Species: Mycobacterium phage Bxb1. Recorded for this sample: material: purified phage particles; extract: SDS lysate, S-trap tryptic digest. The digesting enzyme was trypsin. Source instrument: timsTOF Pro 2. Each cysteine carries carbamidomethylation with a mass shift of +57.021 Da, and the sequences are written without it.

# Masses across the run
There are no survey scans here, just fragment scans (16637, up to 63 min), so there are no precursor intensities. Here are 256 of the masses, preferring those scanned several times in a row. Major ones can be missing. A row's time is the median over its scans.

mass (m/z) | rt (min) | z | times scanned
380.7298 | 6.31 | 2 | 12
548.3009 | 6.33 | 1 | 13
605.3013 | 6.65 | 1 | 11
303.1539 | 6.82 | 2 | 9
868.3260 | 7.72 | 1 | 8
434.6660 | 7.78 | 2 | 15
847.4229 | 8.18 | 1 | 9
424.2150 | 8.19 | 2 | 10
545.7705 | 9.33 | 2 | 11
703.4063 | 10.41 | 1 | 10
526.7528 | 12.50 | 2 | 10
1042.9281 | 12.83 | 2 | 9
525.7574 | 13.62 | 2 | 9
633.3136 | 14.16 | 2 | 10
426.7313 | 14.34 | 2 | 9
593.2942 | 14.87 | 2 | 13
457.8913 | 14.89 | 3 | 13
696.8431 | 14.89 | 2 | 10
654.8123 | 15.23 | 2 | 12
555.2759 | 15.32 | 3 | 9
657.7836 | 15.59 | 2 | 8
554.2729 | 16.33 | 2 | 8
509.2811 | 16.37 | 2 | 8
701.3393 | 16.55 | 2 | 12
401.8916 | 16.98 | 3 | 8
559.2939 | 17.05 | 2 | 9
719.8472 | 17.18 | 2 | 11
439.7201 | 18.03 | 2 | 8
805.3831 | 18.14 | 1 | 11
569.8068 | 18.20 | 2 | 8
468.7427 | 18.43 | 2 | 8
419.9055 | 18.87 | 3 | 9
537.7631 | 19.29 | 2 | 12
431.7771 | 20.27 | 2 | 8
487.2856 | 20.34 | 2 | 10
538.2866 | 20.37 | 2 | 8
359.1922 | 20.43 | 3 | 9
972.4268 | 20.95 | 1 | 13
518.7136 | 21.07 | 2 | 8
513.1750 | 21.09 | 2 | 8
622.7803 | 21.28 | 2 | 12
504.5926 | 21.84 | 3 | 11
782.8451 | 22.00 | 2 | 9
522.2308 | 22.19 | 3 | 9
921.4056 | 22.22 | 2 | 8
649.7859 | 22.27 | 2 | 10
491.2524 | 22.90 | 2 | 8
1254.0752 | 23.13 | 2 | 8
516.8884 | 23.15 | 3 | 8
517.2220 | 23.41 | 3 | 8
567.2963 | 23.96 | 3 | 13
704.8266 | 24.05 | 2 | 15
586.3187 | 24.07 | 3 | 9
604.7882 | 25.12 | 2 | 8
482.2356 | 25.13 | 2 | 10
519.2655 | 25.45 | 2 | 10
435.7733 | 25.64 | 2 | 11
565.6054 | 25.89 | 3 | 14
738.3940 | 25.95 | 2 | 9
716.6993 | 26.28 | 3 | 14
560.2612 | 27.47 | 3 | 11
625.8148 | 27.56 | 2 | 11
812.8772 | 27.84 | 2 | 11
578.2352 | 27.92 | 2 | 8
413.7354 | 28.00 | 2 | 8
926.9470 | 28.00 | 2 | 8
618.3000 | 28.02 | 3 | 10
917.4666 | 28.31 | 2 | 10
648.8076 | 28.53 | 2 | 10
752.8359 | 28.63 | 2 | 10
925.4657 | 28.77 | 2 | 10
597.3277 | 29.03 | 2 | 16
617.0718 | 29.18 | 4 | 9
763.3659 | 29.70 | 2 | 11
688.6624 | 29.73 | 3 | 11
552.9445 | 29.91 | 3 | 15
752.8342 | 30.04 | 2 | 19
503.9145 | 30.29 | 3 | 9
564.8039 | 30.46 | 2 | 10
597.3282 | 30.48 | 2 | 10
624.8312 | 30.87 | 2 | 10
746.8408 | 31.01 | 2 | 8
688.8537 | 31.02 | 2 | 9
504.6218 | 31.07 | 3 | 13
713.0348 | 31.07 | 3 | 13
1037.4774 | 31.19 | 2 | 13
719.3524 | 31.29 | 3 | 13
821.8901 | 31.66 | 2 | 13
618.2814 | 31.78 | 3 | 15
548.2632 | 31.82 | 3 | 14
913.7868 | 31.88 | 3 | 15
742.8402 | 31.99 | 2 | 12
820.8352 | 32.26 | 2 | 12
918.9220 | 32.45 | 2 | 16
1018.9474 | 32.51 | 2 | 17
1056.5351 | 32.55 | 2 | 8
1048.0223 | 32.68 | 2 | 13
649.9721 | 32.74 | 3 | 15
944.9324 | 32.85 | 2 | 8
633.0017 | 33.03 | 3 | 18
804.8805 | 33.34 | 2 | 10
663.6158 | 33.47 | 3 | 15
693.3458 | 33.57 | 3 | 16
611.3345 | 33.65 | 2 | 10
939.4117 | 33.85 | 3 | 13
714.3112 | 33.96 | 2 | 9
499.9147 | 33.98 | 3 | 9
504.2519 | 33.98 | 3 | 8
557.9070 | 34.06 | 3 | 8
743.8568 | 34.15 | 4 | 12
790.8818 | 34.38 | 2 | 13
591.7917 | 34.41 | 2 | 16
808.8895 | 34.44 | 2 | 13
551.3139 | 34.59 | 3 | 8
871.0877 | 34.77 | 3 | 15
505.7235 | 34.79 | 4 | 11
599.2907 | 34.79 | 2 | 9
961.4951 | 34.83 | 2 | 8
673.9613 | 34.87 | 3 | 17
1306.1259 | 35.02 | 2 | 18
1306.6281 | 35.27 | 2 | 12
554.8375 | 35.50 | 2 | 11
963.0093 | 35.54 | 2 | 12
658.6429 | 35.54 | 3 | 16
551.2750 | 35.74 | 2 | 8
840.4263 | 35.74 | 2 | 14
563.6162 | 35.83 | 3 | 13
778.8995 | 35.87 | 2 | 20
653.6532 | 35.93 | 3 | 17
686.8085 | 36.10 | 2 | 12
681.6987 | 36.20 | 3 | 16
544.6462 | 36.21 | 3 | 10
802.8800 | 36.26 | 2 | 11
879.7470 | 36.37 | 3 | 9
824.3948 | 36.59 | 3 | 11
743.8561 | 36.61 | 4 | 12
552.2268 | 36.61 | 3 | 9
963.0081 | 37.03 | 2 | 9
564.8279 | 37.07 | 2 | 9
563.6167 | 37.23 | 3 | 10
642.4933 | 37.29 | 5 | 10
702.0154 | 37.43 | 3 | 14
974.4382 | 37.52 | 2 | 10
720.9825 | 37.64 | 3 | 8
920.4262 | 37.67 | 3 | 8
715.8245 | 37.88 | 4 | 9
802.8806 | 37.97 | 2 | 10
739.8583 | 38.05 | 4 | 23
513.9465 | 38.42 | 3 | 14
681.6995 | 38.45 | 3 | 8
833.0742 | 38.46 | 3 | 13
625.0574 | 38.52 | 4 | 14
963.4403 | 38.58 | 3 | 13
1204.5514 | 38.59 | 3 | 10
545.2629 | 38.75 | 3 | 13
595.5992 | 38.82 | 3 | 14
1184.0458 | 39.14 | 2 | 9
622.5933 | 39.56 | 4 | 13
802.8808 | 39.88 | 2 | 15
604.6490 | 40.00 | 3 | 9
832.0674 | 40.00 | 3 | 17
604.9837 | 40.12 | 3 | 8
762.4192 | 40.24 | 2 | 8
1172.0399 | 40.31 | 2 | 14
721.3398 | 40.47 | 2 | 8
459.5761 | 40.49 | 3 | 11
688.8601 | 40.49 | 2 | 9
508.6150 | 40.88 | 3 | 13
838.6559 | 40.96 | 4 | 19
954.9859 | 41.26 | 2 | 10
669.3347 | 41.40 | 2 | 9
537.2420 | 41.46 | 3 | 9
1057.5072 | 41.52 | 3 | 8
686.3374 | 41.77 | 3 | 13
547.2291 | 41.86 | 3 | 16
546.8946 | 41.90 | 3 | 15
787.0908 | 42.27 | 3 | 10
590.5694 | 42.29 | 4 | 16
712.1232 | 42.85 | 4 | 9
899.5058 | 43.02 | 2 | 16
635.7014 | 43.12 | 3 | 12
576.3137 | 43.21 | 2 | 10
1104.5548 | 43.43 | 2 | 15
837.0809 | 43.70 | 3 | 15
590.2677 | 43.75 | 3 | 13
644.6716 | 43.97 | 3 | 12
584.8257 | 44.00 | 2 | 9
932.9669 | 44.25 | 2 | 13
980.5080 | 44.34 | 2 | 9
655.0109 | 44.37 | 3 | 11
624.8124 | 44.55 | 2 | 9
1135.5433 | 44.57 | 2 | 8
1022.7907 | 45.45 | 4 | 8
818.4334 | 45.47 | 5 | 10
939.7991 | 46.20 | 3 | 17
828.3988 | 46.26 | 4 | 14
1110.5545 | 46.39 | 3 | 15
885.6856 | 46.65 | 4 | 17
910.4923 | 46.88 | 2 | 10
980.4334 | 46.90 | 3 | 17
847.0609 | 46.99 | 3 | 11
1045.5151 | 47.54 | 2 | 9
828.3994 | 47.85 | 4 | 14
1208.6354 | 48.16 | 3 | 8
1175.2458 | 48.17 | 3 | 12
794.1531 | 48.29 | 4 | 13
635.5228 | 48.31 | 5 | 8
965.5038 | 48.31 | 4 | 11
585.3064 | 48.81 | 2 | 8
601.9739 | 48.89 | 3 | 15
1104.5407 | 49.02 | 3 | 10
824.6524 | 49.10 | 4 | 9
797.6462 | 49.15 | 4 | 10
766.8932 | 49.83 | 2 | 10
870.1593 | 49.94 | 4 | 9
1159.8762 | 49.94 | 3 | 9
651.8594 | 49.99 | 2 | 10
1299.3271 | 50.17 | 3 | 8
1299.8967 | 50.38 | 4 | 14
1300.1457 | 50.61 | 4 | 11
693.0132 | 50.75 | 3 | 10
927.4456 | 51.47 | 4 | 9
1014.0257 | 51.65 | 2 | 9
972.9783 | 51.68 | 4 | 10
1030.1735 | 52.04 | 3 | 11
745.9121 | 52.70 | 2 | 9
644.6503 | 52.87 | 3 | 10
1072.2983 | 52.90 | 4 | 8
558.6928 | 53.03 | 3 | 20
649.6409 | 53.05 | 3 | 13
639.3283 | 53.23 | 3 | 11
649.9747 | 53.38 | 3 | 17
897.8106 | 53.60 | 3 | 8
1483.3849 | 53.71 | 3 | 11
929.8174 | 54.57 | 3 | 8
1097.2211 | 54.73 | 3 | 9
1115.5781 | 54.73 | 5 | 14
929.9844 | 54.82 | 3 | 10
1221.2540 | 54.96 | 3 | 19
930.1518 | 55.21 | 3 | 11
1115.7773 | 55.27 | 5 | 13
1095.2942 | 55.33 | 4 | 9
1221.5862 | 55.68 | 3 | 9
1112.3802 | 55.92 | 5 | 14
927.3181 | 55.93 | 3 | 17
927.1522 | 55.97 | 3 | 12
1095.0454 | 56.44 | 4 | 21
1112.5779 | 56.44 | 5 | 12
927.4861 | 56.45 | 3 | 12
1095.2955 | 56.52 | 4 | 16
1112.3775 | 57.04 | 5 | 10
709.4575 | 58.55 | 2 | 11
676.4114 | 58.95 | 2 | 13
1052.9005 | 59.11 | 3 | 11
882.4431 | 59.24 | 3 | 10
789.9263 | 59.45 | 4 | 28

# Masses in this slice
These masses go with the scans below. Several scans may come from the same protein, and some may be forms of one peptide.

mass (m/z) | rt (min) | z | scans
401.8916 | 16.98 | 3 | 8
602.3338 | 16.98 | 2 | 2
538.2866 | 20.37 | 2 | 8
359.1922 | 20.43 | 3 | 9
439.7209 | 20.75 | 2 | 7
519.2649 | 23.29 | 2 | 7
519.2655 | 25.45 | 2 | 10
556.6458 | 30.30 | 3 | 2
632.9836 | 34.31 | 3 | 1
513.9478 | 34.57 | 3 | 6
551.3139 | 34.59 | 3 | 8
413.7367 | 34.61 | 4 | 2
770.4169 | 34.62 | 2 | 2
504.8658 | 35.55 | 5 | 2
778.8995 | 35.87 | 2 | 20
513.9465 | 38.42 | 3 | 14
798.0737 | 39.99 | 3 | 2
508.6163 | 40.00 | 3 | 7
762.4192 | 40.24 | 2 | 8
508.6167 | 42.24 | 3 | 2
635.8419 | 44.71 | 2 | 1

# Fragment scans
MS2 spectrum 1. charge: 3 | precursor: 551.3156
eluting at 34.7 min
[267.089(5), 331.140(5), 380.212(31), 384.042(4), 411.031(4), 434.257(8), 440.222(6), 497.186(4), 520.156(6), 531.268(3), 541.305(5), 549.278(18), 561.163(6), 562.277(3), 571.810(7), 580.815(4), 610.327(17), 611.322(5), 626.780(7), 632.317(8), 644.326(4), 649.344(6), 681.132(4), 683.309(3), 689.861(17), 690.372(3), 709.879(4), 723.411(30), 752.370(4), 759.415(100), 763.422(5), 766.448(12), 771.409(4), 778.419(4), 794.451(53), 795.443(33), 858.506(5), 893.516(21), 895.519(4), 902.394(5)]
Ion assignments: 380.212 y6^2; 434.257 y3; 440.222 b4; 531.268 y4-H2O; 541.305 y10-H2O^2; 549.278 y4; 610.327 b6; 723.411 b7; 759.415 y6; 794.451 b8; 893.516 b9
First choice: RPDAIGLAVPLDMRK, 0.99

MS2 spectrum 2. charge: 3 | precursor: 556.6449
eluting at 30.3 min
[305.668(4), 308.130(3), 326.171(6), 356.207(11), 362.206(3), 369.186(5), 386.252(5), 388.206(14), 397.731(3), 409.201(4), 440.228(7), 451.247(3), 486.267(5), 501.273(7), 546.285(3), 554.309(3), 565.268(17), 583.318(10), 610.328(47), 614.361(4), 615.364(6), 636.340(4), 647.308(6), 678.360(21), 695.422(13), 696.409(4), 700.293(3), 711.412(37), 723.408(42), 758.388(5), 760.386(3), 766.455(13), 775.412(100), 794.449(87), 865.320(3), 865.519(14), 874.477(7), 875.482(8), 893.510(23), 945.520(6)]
Compared with scan 1, the neutral mass is about 15.99 Da heavier. Recurring here: that scan's b4, b6, b7, b8 and b9. Shifted by that mass, divided by the ion's charge: scan 1's y4 to 565.268, y6 to 775.412, y6^2 to 388.206.
Ion assignments: 305.668 b6^2; 326.171 int(PLD); 356.207 y6-CH4SO^2; 362.206 b7^2; 369.186 b3; 386.252 y3-CH4SO; 388.206 y6^2; 397.731 b8^2; 440.228 b4; 501.273 y4-CH4SO; 565.268 y4; 610.328 b6; 614.361 y5-CH4SO; 678.360 y5; 711.412 y6-CH4SO; 723.408 b7; 758.388 y6-NH3; 766.455 a8; 775.412 y6; 794.449 b8; 865.519 a9; 874.477 y7; 893.510 b9; 945.520 y8
First choice: RPDAIGLAVPLDM[Oxidation]RK, 0.99

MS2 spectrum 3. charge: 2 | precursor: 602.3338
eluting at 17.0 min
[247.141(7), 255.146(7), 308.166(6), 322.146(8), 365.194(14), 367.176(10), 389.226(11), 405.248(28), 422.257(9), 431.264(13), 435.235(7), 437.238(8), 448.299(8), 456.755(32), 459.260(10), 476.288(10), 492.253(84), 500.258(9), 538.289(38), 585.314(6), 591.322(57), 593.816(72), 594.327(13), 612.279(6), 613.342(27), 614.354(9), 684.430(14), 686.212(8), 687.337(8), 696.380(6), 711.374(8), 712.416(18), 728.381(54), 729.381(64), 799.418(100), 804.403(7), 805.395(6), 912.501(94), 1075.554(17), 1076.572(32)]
Ion assignments: 255.146 y2-NH3; 365.194 int(AHVG); 405.248 b3; 435.235 y3; 456.755 y8^2; 459.260 b4-NH3; 476.288 b4; 492.253 y4; 538.289 y9^2; 591.322 y5; 593.816 parent-NH3^2; 613.342 b5; 712.416 b6; 728.381 y6; 799.418 y7; 912.501 y8; 1075.554 y9
First choice: KYLAHVGYPR, 0.99

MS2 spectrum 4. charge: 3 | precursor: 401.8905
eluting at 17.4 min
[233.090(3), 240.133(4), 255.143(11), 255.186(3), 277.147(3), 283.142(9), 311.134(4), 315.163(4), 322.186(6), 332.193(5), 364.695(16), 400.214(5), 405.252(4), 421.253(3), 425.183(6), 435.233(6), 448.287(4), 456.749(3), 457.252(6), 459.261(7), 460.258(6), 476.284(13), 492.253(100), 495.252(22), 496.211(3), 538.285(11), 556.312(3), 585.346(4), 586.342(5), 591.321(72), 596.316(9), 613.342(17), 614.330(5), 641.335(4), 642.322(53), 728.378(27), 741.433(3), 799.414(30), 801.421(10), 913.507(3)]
The same neutral mass as scan 3, at another charge and at about the same time. The peaks in common include scan 3's b5, y3, y4, y5, y6, y7, y8^2 and y9^2.
Ion assignments: 255.143 y2-NH3; 322.186 int(LAH); 364.695 y6^2; 400.214 y7^2; 405.252 b3; 421.253 int(LAHV); 435.233 y3; 448.287 a4; 456.749 y8^2; 459.261 b4-NH3; 476.284 b4; 492.253 y4; 538.285 y9^2; 585.346 a5; 591.321 y5; 596.316 b5-NH3; 613.342 b5; 728.378 y6; 799.414 y7
First choice: KYLAHVGYPR, 0.99

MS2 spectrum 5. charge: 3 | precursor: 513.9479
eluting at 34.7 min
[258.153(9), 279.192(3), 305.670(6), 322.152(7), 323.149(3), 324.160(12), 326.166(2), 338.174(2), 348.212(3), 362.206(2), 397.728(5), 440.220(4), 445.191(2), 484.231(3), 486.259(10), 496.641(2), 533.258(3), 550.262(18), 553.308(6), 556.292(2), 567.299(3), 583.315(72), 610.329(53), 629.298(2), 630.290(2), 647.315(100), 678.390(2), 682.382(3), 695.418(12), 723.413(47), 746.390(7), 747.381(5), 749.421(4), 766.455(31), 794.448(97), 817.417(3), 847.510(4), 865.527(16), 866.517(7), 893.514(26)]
Relative to scan 2, the neutral mass is about 128.09 Da lighter. Shared peaks include scan 2's b4, b6, b6^2, b7, b7^2, b8, b8^2 and b9. Moved by the same mass, divided by the ion's charge: that scan's y5 to 550.262 (y4 here), y6 to 647.315 (y5 here), y6^2 to 324.160 (y5^2 here), y7 to 746.390 (y6 here), y8 to 817.417 (y7 here).
Ion assignments: 258.153 y2-CH4SO; 305.670 b6^2; 322.152 y2; 324.160 y5^2; 362.206 b7^2; 397.728 b8^2; 440.220 b4; 550.262 y4; 553.308 b5; 583.315 y5-CH4SO; 610.329 b6; 629.298 y5-H2O; 630.290 y5-NH3; 647.315 y5; 682.382 y6-CH4SO; 695.418 a7; 723.413 b7; 746.390 y6; 766.455 a8; 794.448 b8; 817.417 y7; 865.527 a9; 893.514 b9
First choice: RPDAIGLAVPLDM[Oxidation]R, 0.99

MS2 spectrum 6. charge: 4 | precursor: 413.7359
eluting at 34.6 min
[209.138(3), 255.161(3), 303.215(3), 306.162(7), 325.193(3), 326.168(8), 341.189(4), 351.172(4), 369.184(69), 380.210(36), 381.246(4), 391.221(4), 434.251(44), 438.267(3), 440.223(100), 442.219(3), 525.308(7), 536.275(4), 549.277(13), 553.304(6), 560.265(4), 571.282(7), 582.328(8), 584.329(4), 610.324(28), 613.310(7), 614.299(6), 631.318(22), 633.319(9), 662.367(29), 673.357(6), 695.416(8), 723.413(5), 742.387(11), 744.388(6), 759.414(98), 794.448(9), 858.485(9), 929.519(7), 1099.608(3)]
Same neutral mass as scan 1, at another charge and at about the same time. Recurring here: that scan's b4, b6, b7, b8, y3, y4, y6 and y6^2.
Ion assignments: 303.215 y2; 326.168 int(PLD); 341.189 a3; 351.172 b3-H2O; 369.184 b3; 380.210 y6^2; 381.246 int(LAVP); 434.251 y3; 440.223 b4; 525.308 a5; 536.275 b5-NH3; 549.277 y4; 553.304 b5; 582.328 a6; 610.324 b6; 613.310 int(PLDMR); 662.367 y5; 695.416 a7; 723.413 b7; 742.387 y6-NH3; 759.414 y6; 794.448 b8; 858.485 y7; 929.519 y8; 1099.608 y10
First choice: RPDAIGLAVPLDMRK, 0.99

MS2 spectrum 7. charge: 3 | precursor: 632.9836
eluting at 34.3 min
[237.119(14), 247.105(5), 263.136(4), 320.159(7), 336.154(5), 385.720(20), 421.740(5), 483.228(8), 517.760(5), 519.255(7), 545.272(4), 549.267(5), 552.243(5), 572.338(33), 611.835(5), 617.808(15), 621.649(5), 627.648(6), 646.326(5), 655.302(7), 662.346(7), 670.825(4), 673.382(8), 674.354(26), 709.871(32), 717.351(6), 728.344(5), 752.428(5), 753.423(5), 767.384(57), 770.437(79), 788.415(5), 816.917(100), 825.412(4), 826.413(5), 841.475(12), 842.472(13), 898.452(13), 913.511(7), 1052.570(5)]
Ion assignments: 247.105 b2-H2O; 263.136 int(YV); 617.808 y10^2; 674.354 y11^2; 709.871 y12^2; 767.384 y13^2; 816.917 y14^2; 898.452 y15^2
First choice: TYVDAIAERQELEGFR, 0.90
Probable co-eluting peptide: GYVYTAAVGTAAPTPSQLK (3+, m/z 632.33): 320.159 b3; 572.338 y5; 655.302 b6; 673.382 y6; 770.437 y7; 825.412 b8; 841.475 y8

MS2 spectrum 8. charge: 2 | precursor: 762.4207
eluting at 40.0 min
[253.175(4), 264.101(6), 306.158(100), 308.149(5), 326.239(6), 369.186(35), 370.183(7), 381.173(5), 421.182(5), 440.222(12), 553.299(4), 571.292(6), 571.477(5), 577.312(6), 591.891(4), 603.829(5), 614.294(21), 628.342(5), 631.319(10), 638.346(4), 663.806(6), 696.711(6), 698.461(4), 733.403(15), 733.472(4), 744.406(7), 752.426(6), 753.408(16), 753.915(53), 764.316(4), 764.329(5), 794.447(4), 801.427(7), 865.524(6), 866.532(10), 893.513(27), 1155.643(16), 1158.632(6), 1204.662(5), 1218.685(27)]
Compared with scan 5, this peptide measures about 16.00 Da lighter. The peaks in common include that scan's b4, b5, b8 and b9. Shifted by that mass: that scan's y2 to 306.158, y5 to 631.319, y7 to 801.427.
Ion assignments: 306.158 y2; 369.186 b3; 421.182 y3; 440.222 b4; 553.299 b5; 614.294 y5-NH3; 631.319 y5; 753.408 parent-H2O^2; 794.447 b8; 801.427 y7; 865.524 a9; 893.513 b9; 1155.643 y11; 1218.685 b12
First choice: RPDAIGLAVPLDMR, 0.99

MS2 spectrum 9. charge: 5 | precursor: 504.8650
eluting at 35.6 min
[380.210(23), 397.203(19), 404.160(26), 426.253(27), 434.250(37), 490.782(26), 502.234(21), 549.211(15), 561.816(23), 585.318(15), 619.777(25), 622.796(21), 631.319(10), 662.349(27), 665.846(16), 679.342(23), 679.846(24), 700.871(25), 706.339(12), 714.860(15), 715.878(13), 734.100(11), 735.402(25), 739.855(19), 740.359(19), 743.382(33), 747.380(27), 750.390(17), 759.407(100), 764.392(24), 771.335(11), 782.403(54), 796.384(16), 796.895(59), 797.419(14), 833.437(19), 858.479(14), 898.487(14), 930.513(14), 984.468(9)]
Relative to scan 1, this peptide measures about 868.36 Da heavier. The peaks in common include scan 1's y3, y6 and y6^2.
Ion assignments: 380.210 y6^2; 397.203 int(PDAI); 434.250 y3; 662.349 y5; 739.855 b13^2; 740.359 b13^2 isotope; 759.407 y6; 796.384 b14^2; 858.479 y7
First choice: AYYDAERRPDAIGLAVPLDMRK, 0.60; something unlisted, 0.40

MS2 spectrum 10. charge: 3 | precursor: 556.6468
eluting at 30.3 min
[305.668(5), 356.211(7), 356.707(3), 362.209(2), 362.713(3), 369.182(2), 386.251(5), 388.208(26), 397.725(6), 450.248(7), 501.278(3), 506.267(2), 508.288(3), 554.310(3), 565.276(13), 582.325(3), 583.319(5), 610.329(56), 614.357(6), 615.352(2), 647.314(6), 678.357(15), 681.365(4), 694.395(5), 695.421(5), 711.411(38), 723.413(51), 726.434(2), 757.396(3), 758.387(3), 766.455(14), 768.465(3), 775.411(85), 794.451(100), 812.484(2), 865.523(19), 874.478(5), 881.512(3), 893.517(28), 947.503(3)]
The same precursor as scan 2 and at about the same time. Recurring here: scan 2's b8, b8^2, b9, y4, y5, y6, y6^2 and y7.
Ion assignments: 305.668 b6^2; 356.211 y6-CH4SO^2; 362.209 b7^2; 369.182 b3; 386.251 y3-CH4SO; 388.208 y6^2; 397.725 b8^2; 450.248 y3; 501.278 y4-CH4SO; 565.276 y4; 610.329 b6; 614.357 y5-CH4SO; 678.357 y5; 695.421 a7; 711.411 y6-CH4SO; 723.413 b7; 757.396 y6-H2O; 758.387 y6-NH3; 766.455 a8; 775.411 y6; 794.451 b8; 865.523 a9; 874.478 y7; 881.512 y8-CH4SO; 893.517 b9
First choice: RPDAIGLAVPLDM[Oxidation]RK, 0.99

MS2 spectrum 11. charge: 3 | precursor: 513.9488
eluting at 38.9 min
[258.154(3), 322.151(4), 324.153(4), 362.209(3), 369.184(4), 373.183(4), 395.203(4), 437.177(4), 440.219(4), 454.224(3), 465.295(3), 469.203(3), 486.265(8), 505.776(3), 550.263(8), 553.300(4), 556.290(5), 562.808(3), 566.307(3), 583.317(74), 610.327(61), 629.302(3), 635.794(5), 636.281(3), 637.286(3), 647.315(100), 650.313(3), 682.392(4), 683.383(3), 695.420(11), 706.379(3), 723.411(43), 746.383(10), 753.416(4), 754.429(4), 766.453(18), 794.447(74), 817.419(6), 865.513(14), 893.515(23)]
Same precursor as scan 5, but 4 min later. Shared peaks include scan 5's b7^2, b8, b9, y2, y4, y5, y6 and y7.
Ion assignments: 258.154 y2-CH4SO; 322.151 y2; 362.209 b7^2; 369.184 b3; 373.183 y3-CH4SO; 437.177 y3; 440.219 b4; 454.224 int(PDAIG); 486.265 y4-CH4SO; 550.263 y4; 553.300 b5; 583.317 y5-CH4SO; 610.327 b6; 629.302 y5-H2O; 647.315 y5; 695.420 a7; 706.379 b7-NH3; 723.411 b7; 746.383 y6; 753.416 y7-CH4SO; 766.453 a8; 794.447 b8; 817.419 y7; 893.515 b9
First choice: RPDAIGLAVPLDM[Oxidation]R, 0.99

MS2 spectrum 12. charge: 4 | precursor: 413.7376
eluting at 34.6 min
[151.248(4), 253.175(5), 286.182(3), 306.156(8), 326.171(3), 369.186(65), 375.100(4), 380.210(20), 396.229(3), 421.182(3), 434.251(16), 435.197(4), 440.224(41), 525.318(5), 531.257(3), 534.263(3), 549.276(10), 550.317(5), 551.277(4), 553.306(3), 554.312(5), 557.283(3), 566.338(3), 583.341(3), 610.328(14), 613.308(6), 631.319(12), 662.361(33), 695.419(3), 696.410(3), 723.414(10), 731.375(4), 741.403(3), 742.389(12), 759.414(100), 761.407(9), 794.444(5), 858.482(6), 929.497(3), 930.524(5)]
The same neutral mass as scan 1, at another charge and at about the same time. Shared peaks include scan 1's b4, b6, b7, b8, y3, y4, y6 and y6^2.
Ion assignments: 286.182 y2-NH3; 326.171 int(PLD); 369.186 b3; 380.210 y6^2; 434.251 y3; 440.224 b4; 549.276 y4; 550.317 y10^2; 553.306 b5; 610.328 b6; 613.308 int(PLDMR); 662.361 y5; 695.419 a7; 723.414 b7; 741.403 y6-H2O; 742.389 y6-NH3; 759.414 y6; 794.444 b8; 858.482 y7
First choice: RPDAIGLAVPLDMRK, 0.99

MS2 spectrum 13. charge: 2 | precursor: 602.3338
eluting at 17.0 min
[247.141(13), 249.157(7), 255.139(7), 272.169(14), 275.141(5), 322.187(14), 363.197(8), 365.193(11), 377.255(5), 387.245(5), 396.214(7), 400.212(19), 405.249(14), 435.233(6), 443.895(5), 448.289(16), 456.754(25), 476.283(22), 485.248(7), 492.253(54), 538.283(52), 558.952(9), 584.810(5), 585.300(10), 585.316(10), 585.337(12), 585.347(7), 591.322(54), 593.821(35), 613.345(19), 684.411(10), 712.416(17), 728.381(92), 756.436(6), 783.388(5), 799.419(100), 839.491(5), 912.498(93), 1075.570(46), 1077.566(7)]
The same precursor as scan 3 and at about the same time. Recurring here: that scan's y4, y5, y6, y7, y8, y8^2, y9 and y9^2.
Ion assignments: 272.169 y2; 275.141 b2-NH3; 322.187 int(LAH); 365.193 int(AHVG); 377.255 a3; 387.245 b3-H2O; 400.212 y7^2; 405.249 b3; 435.233 y3; 448.289 a4; 456.754 y8^2; 476.283 b4; 485.248 int(YLAH); 492.253 y4; 538.283 y9^2; 585.347 a5; 591.322 y5; 593.821 parent-NH3^2; 613.345 b5; 684.411 a6; 712.416 b6; 728.381 y6; 799.419 y7; 912.498 y8; 1075.570 y9
First choice: KYLAHVGYPR, 0.99

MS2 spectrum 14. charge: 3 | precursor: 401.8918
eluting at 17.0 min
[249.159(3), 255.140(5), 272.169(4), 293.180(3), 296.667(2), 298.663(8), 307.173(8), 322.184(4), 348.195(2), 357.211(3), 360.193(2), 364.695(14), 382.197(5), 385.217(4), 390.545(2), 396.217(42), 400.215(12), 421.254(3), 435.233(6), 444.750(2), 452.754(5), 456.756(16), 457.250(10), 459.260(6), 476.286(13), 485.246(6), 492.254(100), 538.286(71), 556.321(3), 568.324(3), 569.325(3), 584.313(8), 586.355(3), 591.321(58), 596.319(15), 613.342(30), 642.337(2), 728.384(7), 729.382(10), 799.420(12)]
The same neutral mass as scan 3, at another charge and at about the same time. Recurring here: scan 3's b5, y3, y4, y5, y6, y7, y8^2 and y9^2.
Ion assignments: 272.169 y2; 298.663 b5-NH3^2; 307.173 b5^2; 322.184 int(LAH); 348.195 b6-NH3^2; 364.695 y6^2; 385.217 b7^2; 396.217 parent-NH3^3; 400.215 y7^2; 421.254 int(LAHV); 435.233 y3; 456.756 y8^2; 459.260 b4-NH3; 476.286 b4; 485.246 int(YLAH); 492.254 y4; 538.286 y9^2; 591.321 y5; 596.319 b5-NH3; 613.342 b5; 728.384 y6; 799.420 y7
First choice: KYLAHVGYPR, 0.99

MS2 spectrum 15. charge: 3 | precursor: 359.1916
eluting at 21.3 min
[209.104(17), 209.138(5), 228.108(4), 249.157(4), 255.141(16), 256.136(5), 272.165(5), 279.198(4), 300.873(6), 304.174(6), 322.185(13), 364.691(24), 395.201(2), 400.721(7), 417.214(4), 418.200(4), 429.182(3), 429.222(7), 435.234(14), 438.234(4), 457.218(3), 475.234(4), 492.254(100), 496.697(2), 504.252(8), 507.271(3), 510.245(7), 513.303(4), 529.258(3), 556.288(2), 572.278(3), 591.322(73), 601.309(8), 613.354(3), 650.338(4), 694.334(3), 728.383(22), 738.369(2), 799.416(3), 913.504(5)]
Against scan 4, the neutral mass is about 128.10 Da lighter. Shared peaks include that scan's y3, y4, y5, y6, y6^2 and y7.
Ion assignments: 209.104 int(AH); 249.157 a2; 255.141 y2-NH3; 322.185 int(LAH); 364.691 y6^2; 417.214 int(VGYP); 418.200 y3-NH3; 435.234 y3; 457.218 int(HVGY); 475.234 y4-NH3; 492.254 y4; 591.322 y5; 728.383 y6; 799.416 y7
First choice: YLAHVGYPR, 0.99

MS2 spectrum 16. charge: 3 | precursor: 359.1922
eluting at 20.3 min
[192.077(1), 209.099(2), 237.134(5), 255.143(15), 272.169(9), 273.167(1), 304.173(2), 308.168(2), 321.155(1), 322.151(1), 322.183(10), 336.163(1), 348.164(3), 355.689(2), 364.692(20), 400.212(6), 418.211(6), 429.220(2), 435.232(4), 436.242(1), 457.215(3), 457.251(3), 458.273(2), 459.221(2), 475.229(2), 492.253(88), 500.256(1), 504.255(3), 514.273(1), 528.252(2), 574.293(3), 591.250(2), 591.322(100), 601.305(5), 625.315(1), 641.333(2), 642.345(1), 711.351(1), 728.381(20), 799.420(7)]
Same precursor as scan 15. The peaks in common include scan 15's y3, y4, y5, y6, y6^2 and y7.
Ion assignments: 237.134 int(HV); 255.143 y2-NH3; 272.169 y2; 308.168 int(AHV); 322.183 int(LAH); 364.692 y6^2; 400.212 y7^2; 435.232 y3; 457.215 int(HVGY); 475.229 y4-NH3; 492.253 y4; 574.293 y5-NH3; 591.322 y5; 641.333 b6; 711.351 y6-NH3; 728.381 y6; 799.420 y7
First choice: YLAHVGYPR, 0.99

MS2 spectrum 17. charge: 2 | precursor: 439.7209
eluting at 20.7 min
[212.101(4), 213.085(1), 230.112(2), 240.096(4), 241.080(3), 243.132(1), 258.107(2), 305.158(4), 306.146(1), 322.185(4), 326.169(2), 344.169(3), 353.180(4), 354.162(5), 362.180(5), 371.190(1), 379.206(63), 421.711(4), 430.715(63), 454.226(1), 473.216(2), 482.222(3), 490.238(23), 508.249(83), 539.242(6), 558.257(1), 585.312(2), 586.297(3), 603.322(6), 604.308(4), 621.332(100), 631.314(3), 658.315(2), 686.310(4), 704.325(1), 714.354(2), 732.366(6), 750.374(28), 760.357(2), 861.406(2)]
Ion assignments: 230.112 a2; 240.096 b2-H2O; 241.080 b2-NH3; 243.132 int(EL); 258.107 b2; 305.158 y2-NH3; 322.185 y2; 353.180 b3-H2O; 354.162 b3-NH3; 362.180 y3-NH3; 371.190 b3; 379.206 y3; 430.715 parent-H2O^2; 482.222 b4-H2O; 490.238 y4-H2O; 508.249 y4; 539.242 b5-H2O; 603.322 y5-H2O; 604.308 y5-NH3; 621.332 y5; 686.310 b6-H2O; 704.325 b6; 732.366 y6-H2O; 750.374 y6
First choice: QELEGFR, 0.99

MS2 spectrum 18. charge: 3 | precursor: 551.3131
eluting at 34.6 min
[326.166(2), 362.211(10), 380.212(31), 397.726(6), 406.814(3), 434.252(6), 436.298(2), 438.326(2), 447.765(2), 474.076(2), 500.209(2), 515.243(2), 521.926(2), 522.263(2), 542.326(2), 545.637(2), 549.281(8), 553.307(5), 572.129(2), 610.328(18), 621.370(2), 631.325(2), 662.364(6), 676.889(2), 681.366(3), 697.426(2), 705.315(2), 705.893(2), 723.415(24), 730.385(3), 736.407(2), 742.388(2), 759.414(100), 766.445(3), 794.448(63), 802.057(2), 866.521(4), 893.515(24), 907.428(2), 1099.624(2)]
The same neutral mass as scan 6, at another charge and at about the same time. Recurring here: that scan's b7, b8, y3, y4, y5, y6, y6^2 and y10.
Ion assignments: 362.211 b7^2; 380.212 y6^2; 397.726 b8^2; 434.252 y3; 545.637 parent-NH3^3; 549.281 y4; 553.307 b5; 610.328 b6; 662.364 y5; 723.415 b7; 742.388 y6-NH3; 759.414 y6; 794.448 b8; 893.515 b9; 1099.624 y10
First choice: RPDAIGLAVPLDMRK, 0.99

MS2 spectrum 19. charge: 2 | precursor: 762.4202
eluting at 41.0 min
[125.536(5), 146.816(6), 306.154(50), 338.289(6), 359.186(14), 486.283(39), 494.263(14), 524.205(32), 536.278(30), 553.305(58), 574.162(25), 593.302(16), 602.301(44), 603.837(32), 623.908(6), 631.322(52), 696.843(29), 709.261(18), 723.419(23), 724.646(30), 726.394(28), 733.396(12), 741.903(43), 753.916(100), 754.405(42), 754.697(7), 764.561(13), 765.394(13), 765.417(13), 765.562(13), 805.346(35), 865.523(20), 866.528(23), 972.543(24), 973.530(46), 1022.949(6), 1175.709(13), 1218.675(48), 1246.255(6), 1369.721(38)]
Same precursor as scan 8. The peaks in common include scan 8's b5, b12, y2 and y5.
Ion assignments: 306.154 y2; 536.278 b5-NH3; 553.305 b5; 593.302 b6-NH3; 631.322 y5; 723.419 b7; 753.916 parent-NH3^2; 972.543 b10-H2O; 973.530 b10-NH3; 1218.675 b12
First choice: RPDAIGLAVPLDMR, 0.90

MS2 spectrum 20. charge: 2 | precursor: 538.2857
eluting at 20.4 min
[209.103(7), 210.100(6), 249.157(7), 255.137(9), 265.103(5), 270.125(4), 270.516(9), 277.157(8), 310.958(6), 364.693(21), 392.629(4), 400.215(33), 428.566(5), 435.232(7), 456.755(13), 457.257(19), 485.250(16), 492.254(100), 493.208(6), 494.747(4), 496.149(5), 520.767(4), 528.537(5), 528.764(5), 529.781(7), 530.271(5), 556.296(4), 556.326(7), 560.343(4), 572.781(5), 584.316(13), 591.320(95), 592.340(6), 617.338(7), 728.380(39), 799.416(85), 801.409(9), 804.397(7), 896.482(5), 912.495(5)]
Same neutral mass as scan 16, at another charge and at about the same time. The peaks in common include that scan's y3, y4, y5, y6, y6^2, y7 and y7^2.
Ion assignments: 209.103 int(AH); 249.157 a2; 277.157 b2; 364.693 y6^2; 400.215 y7^2; 435.232 y3; 456.755 y8^2; 485.250 b4; 492.254 y4; 584.316 b5; 591.320 y5; 728.380 y6; 799.416 y7; 804.397 b7; 912.495 y8
First choice: YLAHVGYPR, 0.99

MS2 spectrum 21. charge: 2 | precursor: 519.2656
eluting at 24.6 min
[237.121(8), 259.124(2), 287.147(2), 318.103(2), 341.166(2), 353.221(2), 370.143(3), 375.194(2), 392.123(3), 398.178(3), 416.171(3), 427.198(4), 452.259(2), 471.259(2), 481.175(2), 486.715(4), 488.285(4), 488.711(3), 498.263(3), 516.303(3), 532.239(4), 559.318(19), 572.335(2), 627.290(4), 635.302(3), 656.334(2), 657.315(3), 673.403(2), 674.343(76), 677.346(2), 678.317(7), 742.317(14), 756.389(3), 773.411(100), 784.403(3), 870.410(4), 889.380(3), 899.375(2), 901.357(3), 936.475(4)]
Ion assignments: 237.121 a2; 375.194 y3; 471.259 y4-NH3; 488.285 y4; 532.239 b5-H2O; 559.318 y5; 656.334 y6-H2O; 657.315 y6-NH3; 674.343 y6; 756.389 y7-NH3; 773.411 y7; 936.475 y8
First choice: TYVDAIAER, 0.99

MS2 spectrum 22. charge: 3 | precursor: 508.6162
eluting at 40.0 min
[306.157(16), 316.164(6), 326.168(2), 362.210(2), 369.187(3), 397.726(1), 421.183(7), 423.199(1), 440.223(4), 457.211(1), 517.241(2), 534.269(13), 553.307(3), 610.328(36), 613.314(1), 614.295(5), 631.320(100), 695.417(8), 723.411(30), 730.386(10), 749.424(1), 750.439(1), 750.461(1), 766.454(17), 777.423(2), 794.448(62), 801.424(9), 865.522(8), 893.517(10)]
The same neutral mass as scan 8, in a different charge state and at about the same time. Shared peaks include that scan's b4, b5, b8, b9, y2, y3, y5 and y7.
Ion assignments: 306.157 y2; 316.164 y5^2; 326.168 int(PLD); 362.210 b7^2; 369.187 b3; 397.726 b8^2; 421.183 y3; 423.199 b4-NH3; 440.223 b4; 457.211 int(PLDM); 517.241 y4-NH3; 534.269 y4; 553.307 b5; 610.328 b6; 613.314 y5-H2O; 614.295 y5-NH3; 631.320 y5; 695.417 a7; 723.411 b7; 730.386 y6; 766.454 a8; 777.423 b8-NH3; 794.448 b8; 801.424 y7; 865.522 a9; 893.517 b9
First choice: RPDAIGLAVPLDMR, 0.99

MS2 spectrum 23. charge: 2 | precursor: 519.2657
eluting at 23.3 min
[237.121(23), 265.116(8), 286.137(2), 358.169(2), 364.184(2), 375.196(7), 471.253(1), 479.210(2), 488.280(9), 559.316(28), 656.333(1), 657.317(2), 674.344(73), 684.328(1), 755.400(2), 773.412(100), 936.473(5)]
The same precursor as scan 21. Recurring here: scan 21's y3, y4, y5, y6, y7 and y8.
Ion assignments: 237.121 a2; 265.116 b2; 286.137 int(VDA); 358.169 y3-NH3; 364.184 b3; 375.196 y3; 471.253 y4-NH3; 479.210 b4; 488.280 y4; 559.316 y5; 656.333 y6-H2O; 657.317 y6-NH3; 674.344 y6; 755.400 y7-H2O; 773.412 y7; 936.473 y8
First choice: TYVDAIAER, 0.99

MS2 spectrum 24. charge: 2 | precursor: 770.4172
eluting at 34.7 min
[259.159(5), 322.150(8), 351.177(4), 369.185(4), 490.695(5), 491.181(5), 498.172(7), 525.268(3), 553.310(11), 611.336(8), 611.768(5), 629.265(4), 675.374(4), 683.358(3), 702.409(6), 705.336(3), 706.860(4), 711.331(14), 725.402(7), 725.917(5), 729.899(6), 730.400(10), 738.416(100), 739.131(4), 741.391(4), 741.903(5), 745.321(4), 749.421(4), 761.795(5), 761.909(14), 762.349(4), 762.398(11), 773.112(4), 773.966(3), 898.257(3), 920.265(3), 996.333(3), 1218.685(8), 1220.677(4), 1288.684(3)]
Same neutral mass as scan 11, at another charge, but 4 min earlier. The peaks in common include that scan's b3, b5 and y2.
Ion assignments: 322.150 y2; 351.177 b3-H2O; 369.185 b3; 553.310 b5; 683.358 b13^2; 738.416 parent-CH4SO^2; 761.909 parent-NH3^2; 1218.685 b12
First choice: RPDAIGLAVPLDM[Oxidation]R, 0.90

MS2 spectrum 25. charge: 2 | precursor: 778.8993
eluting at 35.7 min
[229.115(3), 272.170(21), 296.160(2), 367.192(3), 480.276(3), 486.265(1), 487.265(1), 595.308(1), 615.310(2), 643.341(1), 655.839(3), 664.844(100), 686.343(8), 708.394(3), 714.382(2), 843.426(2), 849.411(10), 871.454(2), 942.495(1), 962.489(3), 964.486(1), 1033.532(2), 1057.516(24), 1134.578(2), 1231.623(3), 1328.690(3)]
Ion assignments: 229.115 b2; 272.170 y2; 296.160 int(PPT); 486.265 y4; 595.308 b6; 615.310 y5; 643.341 int(PPTALY); 655.839 y12-H2O^2; 664.844 y12^2; 686.343 y6; 708.394 b7; 849.411 y7; 871.454 b8; 942.495 b9; 962.489 y8; 1033.532 y9; 1134.578 y10; 1231.623 y11; 1328.690 y12
First choice: VEPPTALYAEVDPR, 0.99

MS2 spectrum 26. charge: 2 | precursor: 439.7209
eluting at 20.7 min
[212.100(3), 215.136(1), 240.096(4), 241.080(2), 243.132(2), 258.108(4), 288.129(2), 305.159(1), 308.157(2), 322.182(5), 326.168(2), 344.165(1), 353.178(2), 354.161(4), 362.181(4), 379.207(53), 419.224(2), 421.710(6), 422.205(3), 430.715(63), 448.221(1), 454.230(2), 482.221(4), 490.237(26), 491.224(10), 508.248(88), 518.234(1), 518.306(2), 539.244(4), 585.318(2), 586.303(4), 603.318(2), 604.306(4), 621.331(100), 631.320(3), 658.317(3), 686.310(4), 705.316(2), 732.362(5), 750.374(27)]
The same precursor as scan 17 and at about the same time. The peaks in common include that scan's b2, y2, y3, y4, y5 and y6.
Ion assignments: 215.136 int(EL-CO); 240.096 b2-H2O; 241.080 b2-NH3; 243.132 int(EL); 258.108 b2; 305.159 y2-NH3; 322.182 y2; 353.178 b3-H2O; 354.161 b3-NH3; 362.181 y3-NH3; 379.207 y3; 430.715 parent-H2O^2; 482.221 b4-H2O; 490.237 y4-H2O; 491.224 y4-NH3; 508.248 y4; 539.244 b5-H2O; 603.318 y5-H2O; 604.306 y5-NH3; 621.331 y5; 686.310 b6-H2O; 732.362 y6-H2O; 750.374 y6
First choice: QELEGFR, 0.99

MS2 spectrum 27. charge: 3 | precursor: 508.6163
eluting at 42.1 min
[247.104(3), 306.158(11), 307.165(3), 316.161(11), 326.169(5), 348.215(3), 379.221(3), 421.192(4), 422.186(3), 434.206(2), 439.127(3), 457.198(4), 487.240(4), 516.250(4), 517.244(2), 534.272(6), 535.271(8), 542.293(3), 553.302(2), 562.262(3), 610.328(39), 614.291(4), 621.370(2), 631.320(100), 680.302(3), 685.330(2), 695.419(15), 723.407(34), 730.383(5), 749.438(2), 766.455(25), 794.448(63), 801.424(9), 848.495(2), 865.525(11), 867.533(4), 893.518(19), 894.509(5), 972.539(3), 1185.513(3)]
Same neutral mass as scan 8, at another charge, but 2 min later. Recurring here: that scan's b5, b8, b9, y2, y3, y5 and y7.
Ion assignments: 306.158 y2; 307.165 y5-H2O^2; 316.161 y5^2; 326.169 int(PLD); 421.192 y3; 516.250 y4-H2O; 517.244 y4-NH3; 534.272 y4; 553.302 b5; 610.328 b6; 614.291 y5-NH3; 631.320 y5; 695.419 a7; 723.407 b7; 730.383 y6; 766.455 a8; 794.448 b8; 801.424 y7; 865.525 a9; 893.518 b9; 972.539 b10-H2O
First choice: RPDAIGLAVPLDMR, 0.99

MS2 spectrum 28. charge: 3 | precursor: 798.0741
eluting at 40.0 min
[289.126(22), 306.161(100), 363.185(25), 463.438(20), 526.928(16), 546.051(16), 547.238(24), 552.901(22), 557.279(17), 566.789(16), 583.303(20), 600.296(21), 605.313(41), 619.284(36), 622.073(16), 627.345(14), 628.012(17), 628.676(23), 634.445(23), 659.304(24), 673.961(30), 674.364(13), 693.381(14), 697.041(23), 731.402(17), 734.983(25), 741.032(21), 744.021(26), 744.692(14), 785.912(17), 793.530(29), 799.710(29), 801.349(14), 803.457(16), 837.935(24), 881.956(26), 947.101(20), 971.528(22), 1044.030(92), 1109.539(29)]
Ion assignments: 306.161 y2; 619.284 b10^2; 971.528 y9; 1044.030 b19^2; 1109.539 b20^2
First choice: AYYDAERRPDAIGLAVPLDMR, 0.60; something unlisted, 0.40

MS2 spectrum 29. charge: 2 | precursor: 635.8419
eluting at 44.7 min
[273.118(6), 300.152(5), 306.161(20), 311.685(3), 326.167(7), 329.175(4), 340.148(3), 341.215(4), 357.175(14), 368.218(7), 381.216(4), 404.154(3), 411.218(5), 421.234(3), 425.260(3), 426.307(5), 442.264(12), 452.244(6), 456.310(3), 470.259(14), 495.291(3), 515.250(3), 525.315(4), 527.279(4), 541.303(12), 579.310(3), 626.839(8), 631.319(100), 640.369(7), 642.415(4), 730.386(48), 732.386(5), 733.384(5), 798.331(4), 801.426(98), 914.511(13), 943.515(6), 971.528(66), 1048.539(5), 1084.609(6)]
Compared with scan 19, this peptide measures about 253.16 Da lighter. The peaks in common include scan 19's y2 and y5. Moved by the same mass: that scan's b5 to 300.152 (b3 here), b7 to 470.259 (b5 here).
Ion assignments: 300.152 b3; 306.161 y2; 326.167 int(PLD); 341.215 int(GLAV); 357.175 b4; 404.154 y3-NH3; 442.264 a5; 452.244 b5-H2O; 470.259 b5; 541.303 b6; 626.839 parent-H2O^2; 631.319 y5; 640.369 b7; 730.386 y6; 801.426 y7; 914.511 y8; 971.528 y9; 1084.609 y10
First choice: DAIGLAVPLDMR, 0.99

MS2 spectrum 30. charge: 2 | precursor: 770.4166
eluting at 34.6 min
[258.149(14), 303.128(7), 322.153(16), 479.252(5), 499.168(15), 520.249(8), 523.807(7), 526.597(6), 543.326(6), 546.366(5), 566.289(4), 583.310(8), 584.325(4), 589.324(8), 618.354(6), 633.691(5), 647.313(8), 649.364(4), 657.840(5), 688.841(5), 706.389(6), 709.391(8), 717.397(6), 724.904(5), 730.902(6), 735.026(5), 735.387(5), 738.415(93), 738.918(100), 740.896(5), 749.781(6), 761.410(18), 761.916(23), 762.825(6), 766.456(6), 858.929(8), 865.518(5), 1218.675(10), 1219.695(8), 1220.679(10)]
Against scan 8, the neutral mass is about 15.99 Da heavier. Shared peaks include that scan's b12. Moved by the same mass: that scan's y2 to 322.153, y5 to 647.313.
Ion assignments: 322.153 y2; 543.326 b11-H2O^2; 647.313 y5; 706.389 b7-NH3; 738.415 parent-CH4SO^2; 738.918 parent-CH4SO^2 isotope; 761.410 parent-H2O^2; 761.916 parent-NH3^2; 1218.675 b12
First choice: RPDAIGLAVPLDM[Oxidation]R, 0.60; something unlisted, 0.40

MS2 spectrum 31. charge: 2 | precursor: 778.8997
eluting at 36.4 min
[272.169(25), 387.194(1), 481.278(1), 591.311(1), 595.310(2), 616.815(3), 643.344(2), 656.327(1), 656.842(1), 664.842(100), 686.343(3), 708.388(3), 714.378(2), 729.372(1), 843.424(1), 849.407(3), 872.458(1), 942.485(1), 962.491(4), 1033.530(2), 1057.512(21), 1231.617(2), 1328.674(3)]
The same precursor as scan 25. Shared peaks include that scan's y2, y6, y7, y8, y9, y11, y12 and y12^2.
Ion assignments: 272.169 y2; 387.194 y3; 595.310 b6; 643.344 int(PPTALY); 656.327 y12-NH3^2; 664.842 y12^2; 686.343 y6; 708.388 b7; 729.372 y13^2; 849.407 y7; 942.485 b9; 962.491 y8; 1033.530 y9; 1231.617 y11; 1328.674 y12
First choice: VEPPTALYAEVDPR, 0.99

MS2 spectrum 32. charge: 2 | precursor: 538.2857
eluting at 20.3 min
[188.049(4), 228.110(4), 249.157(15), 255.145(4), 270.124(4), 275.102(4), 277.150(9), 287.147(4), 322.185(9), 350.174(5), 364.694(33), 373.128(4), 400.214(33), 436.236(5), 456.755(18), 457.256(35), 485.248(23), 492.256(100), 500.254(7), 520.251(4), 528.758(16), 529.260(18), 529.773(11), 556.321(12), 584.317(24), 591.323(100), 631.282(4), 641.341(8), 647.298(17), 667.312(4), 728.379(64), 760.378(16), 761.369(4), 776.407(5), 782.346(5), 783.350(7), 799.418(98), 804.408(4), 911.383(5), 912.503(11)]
The same precursor as scan 20 and at about the same time. The peaks in common include scan 20's y4, y5, y6, y6^2, y7, y7^2, y8 and y8^2.
Ion assignments: 249.157 a2; 255.145 y2-NH3; 277.150 b2; 322.185 int(LAH); 364.694 y6^2; 400.214 y7^2; 456.755 y8^2; 457.256 a4; 485.248 b4; 492.256 y4; 529.773 parent-NH3^2; 556.321 a5; 584.317 b5; 591.323 y5; 641.341 b6; 728.379 y6; 776.407 a7; 799.418 y7; 804.408 b7; 912.503 y8
First choice: YLAHVGYPR, 0.99

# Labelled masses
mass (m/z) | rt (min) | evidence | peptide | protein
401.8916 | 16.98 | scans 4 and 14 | KYLAHVGYPR | Portal protein (Q9B0B0)
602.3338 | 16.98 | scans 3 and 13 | KYLAHVGYPR | Portal protein (Q9B0B0)
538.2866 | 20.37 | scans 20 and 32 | YLAHVGYPR | Portal protein (Q9B0B0)
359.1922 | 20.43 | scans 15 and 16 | YLAHVGYPR | Portal protein (Q9B0B0)
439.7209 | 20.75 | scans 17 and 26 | QELEGFR | Portal protein (Q9B0B0)
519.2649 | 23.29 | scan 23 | TYVDAIAER | Portal protein (Q9B0B0)
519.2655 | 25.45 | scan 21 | TYVDAIAER | Portal protein (Q9B0B0)
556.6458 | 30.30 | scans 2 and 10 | RPDAIGLAVPLDM[Oxidation]RK | Portal protein (Q9B0B0)
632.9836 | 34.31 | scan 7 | TYVDAIAERQELEGFR | Portal protein (Q9B0B0)
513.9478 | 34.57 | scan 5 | RPDAIGLAVPLDM[Oxidation]R | Portal protein (Q9B0B0)
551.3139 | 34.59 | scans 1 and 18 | RPDAIGLAVPLDMRK | Portal protein (Q9B0B0)
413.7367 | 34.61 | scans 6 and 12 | RPDAIGLAVPLDMRK | Portal protein (Q9B0B0)
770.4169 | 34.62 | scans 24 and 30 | RPDAIGLAVPLDM[Oxidation]R | Portal protein (Q9B0B0)
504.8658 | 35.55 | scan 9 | AYYDAERRPDAIGLAVPLDMRK (uncertain) | Portal protein (Q9B0B0), if the peptide is right
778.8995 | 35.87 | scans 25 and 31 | VEPPTALYAEVDPR | Portal protein (Q9B0B0)
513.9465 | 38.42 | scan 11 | RPDAIGLAVPLDM[Oxidation]R | Portal protein (Q9B0B0)
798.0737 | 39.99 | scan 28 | AYYDAERRPDAIGLAVPLDMR (uncertain) | Portal protein (Q9B0B0), if the peptide is right
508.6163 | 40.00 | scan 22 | RPDAIGLAVPLDMR | Portal protein (Q9B0B0)
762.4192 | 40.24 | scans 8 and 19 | RPDAIGLAVPLDMR | Portal protein (Q9B0B0)
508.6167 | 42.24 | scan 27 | RPDAIGLAVPLDMR | Portal protein (Q9B0B0)
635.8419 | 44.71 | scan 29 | DAIGLAVPLDMR | Portal protein (Q9B0B0)

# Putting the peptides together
- Scans 1, 2, 3, 4, 5, 6, 7, 8, 10, 11, 12, 13, 14, 15, 16, 17, 18, 19, 20, 21, 22, 23, 24, 25, 26, 27, 29, 31 and 32: 9 peptides of Portal protein (11, Q9B0B0). These scans cover residues 39-78 and 149-162 of its 488 residues. Scans 9, 28 and 30 may belong here too.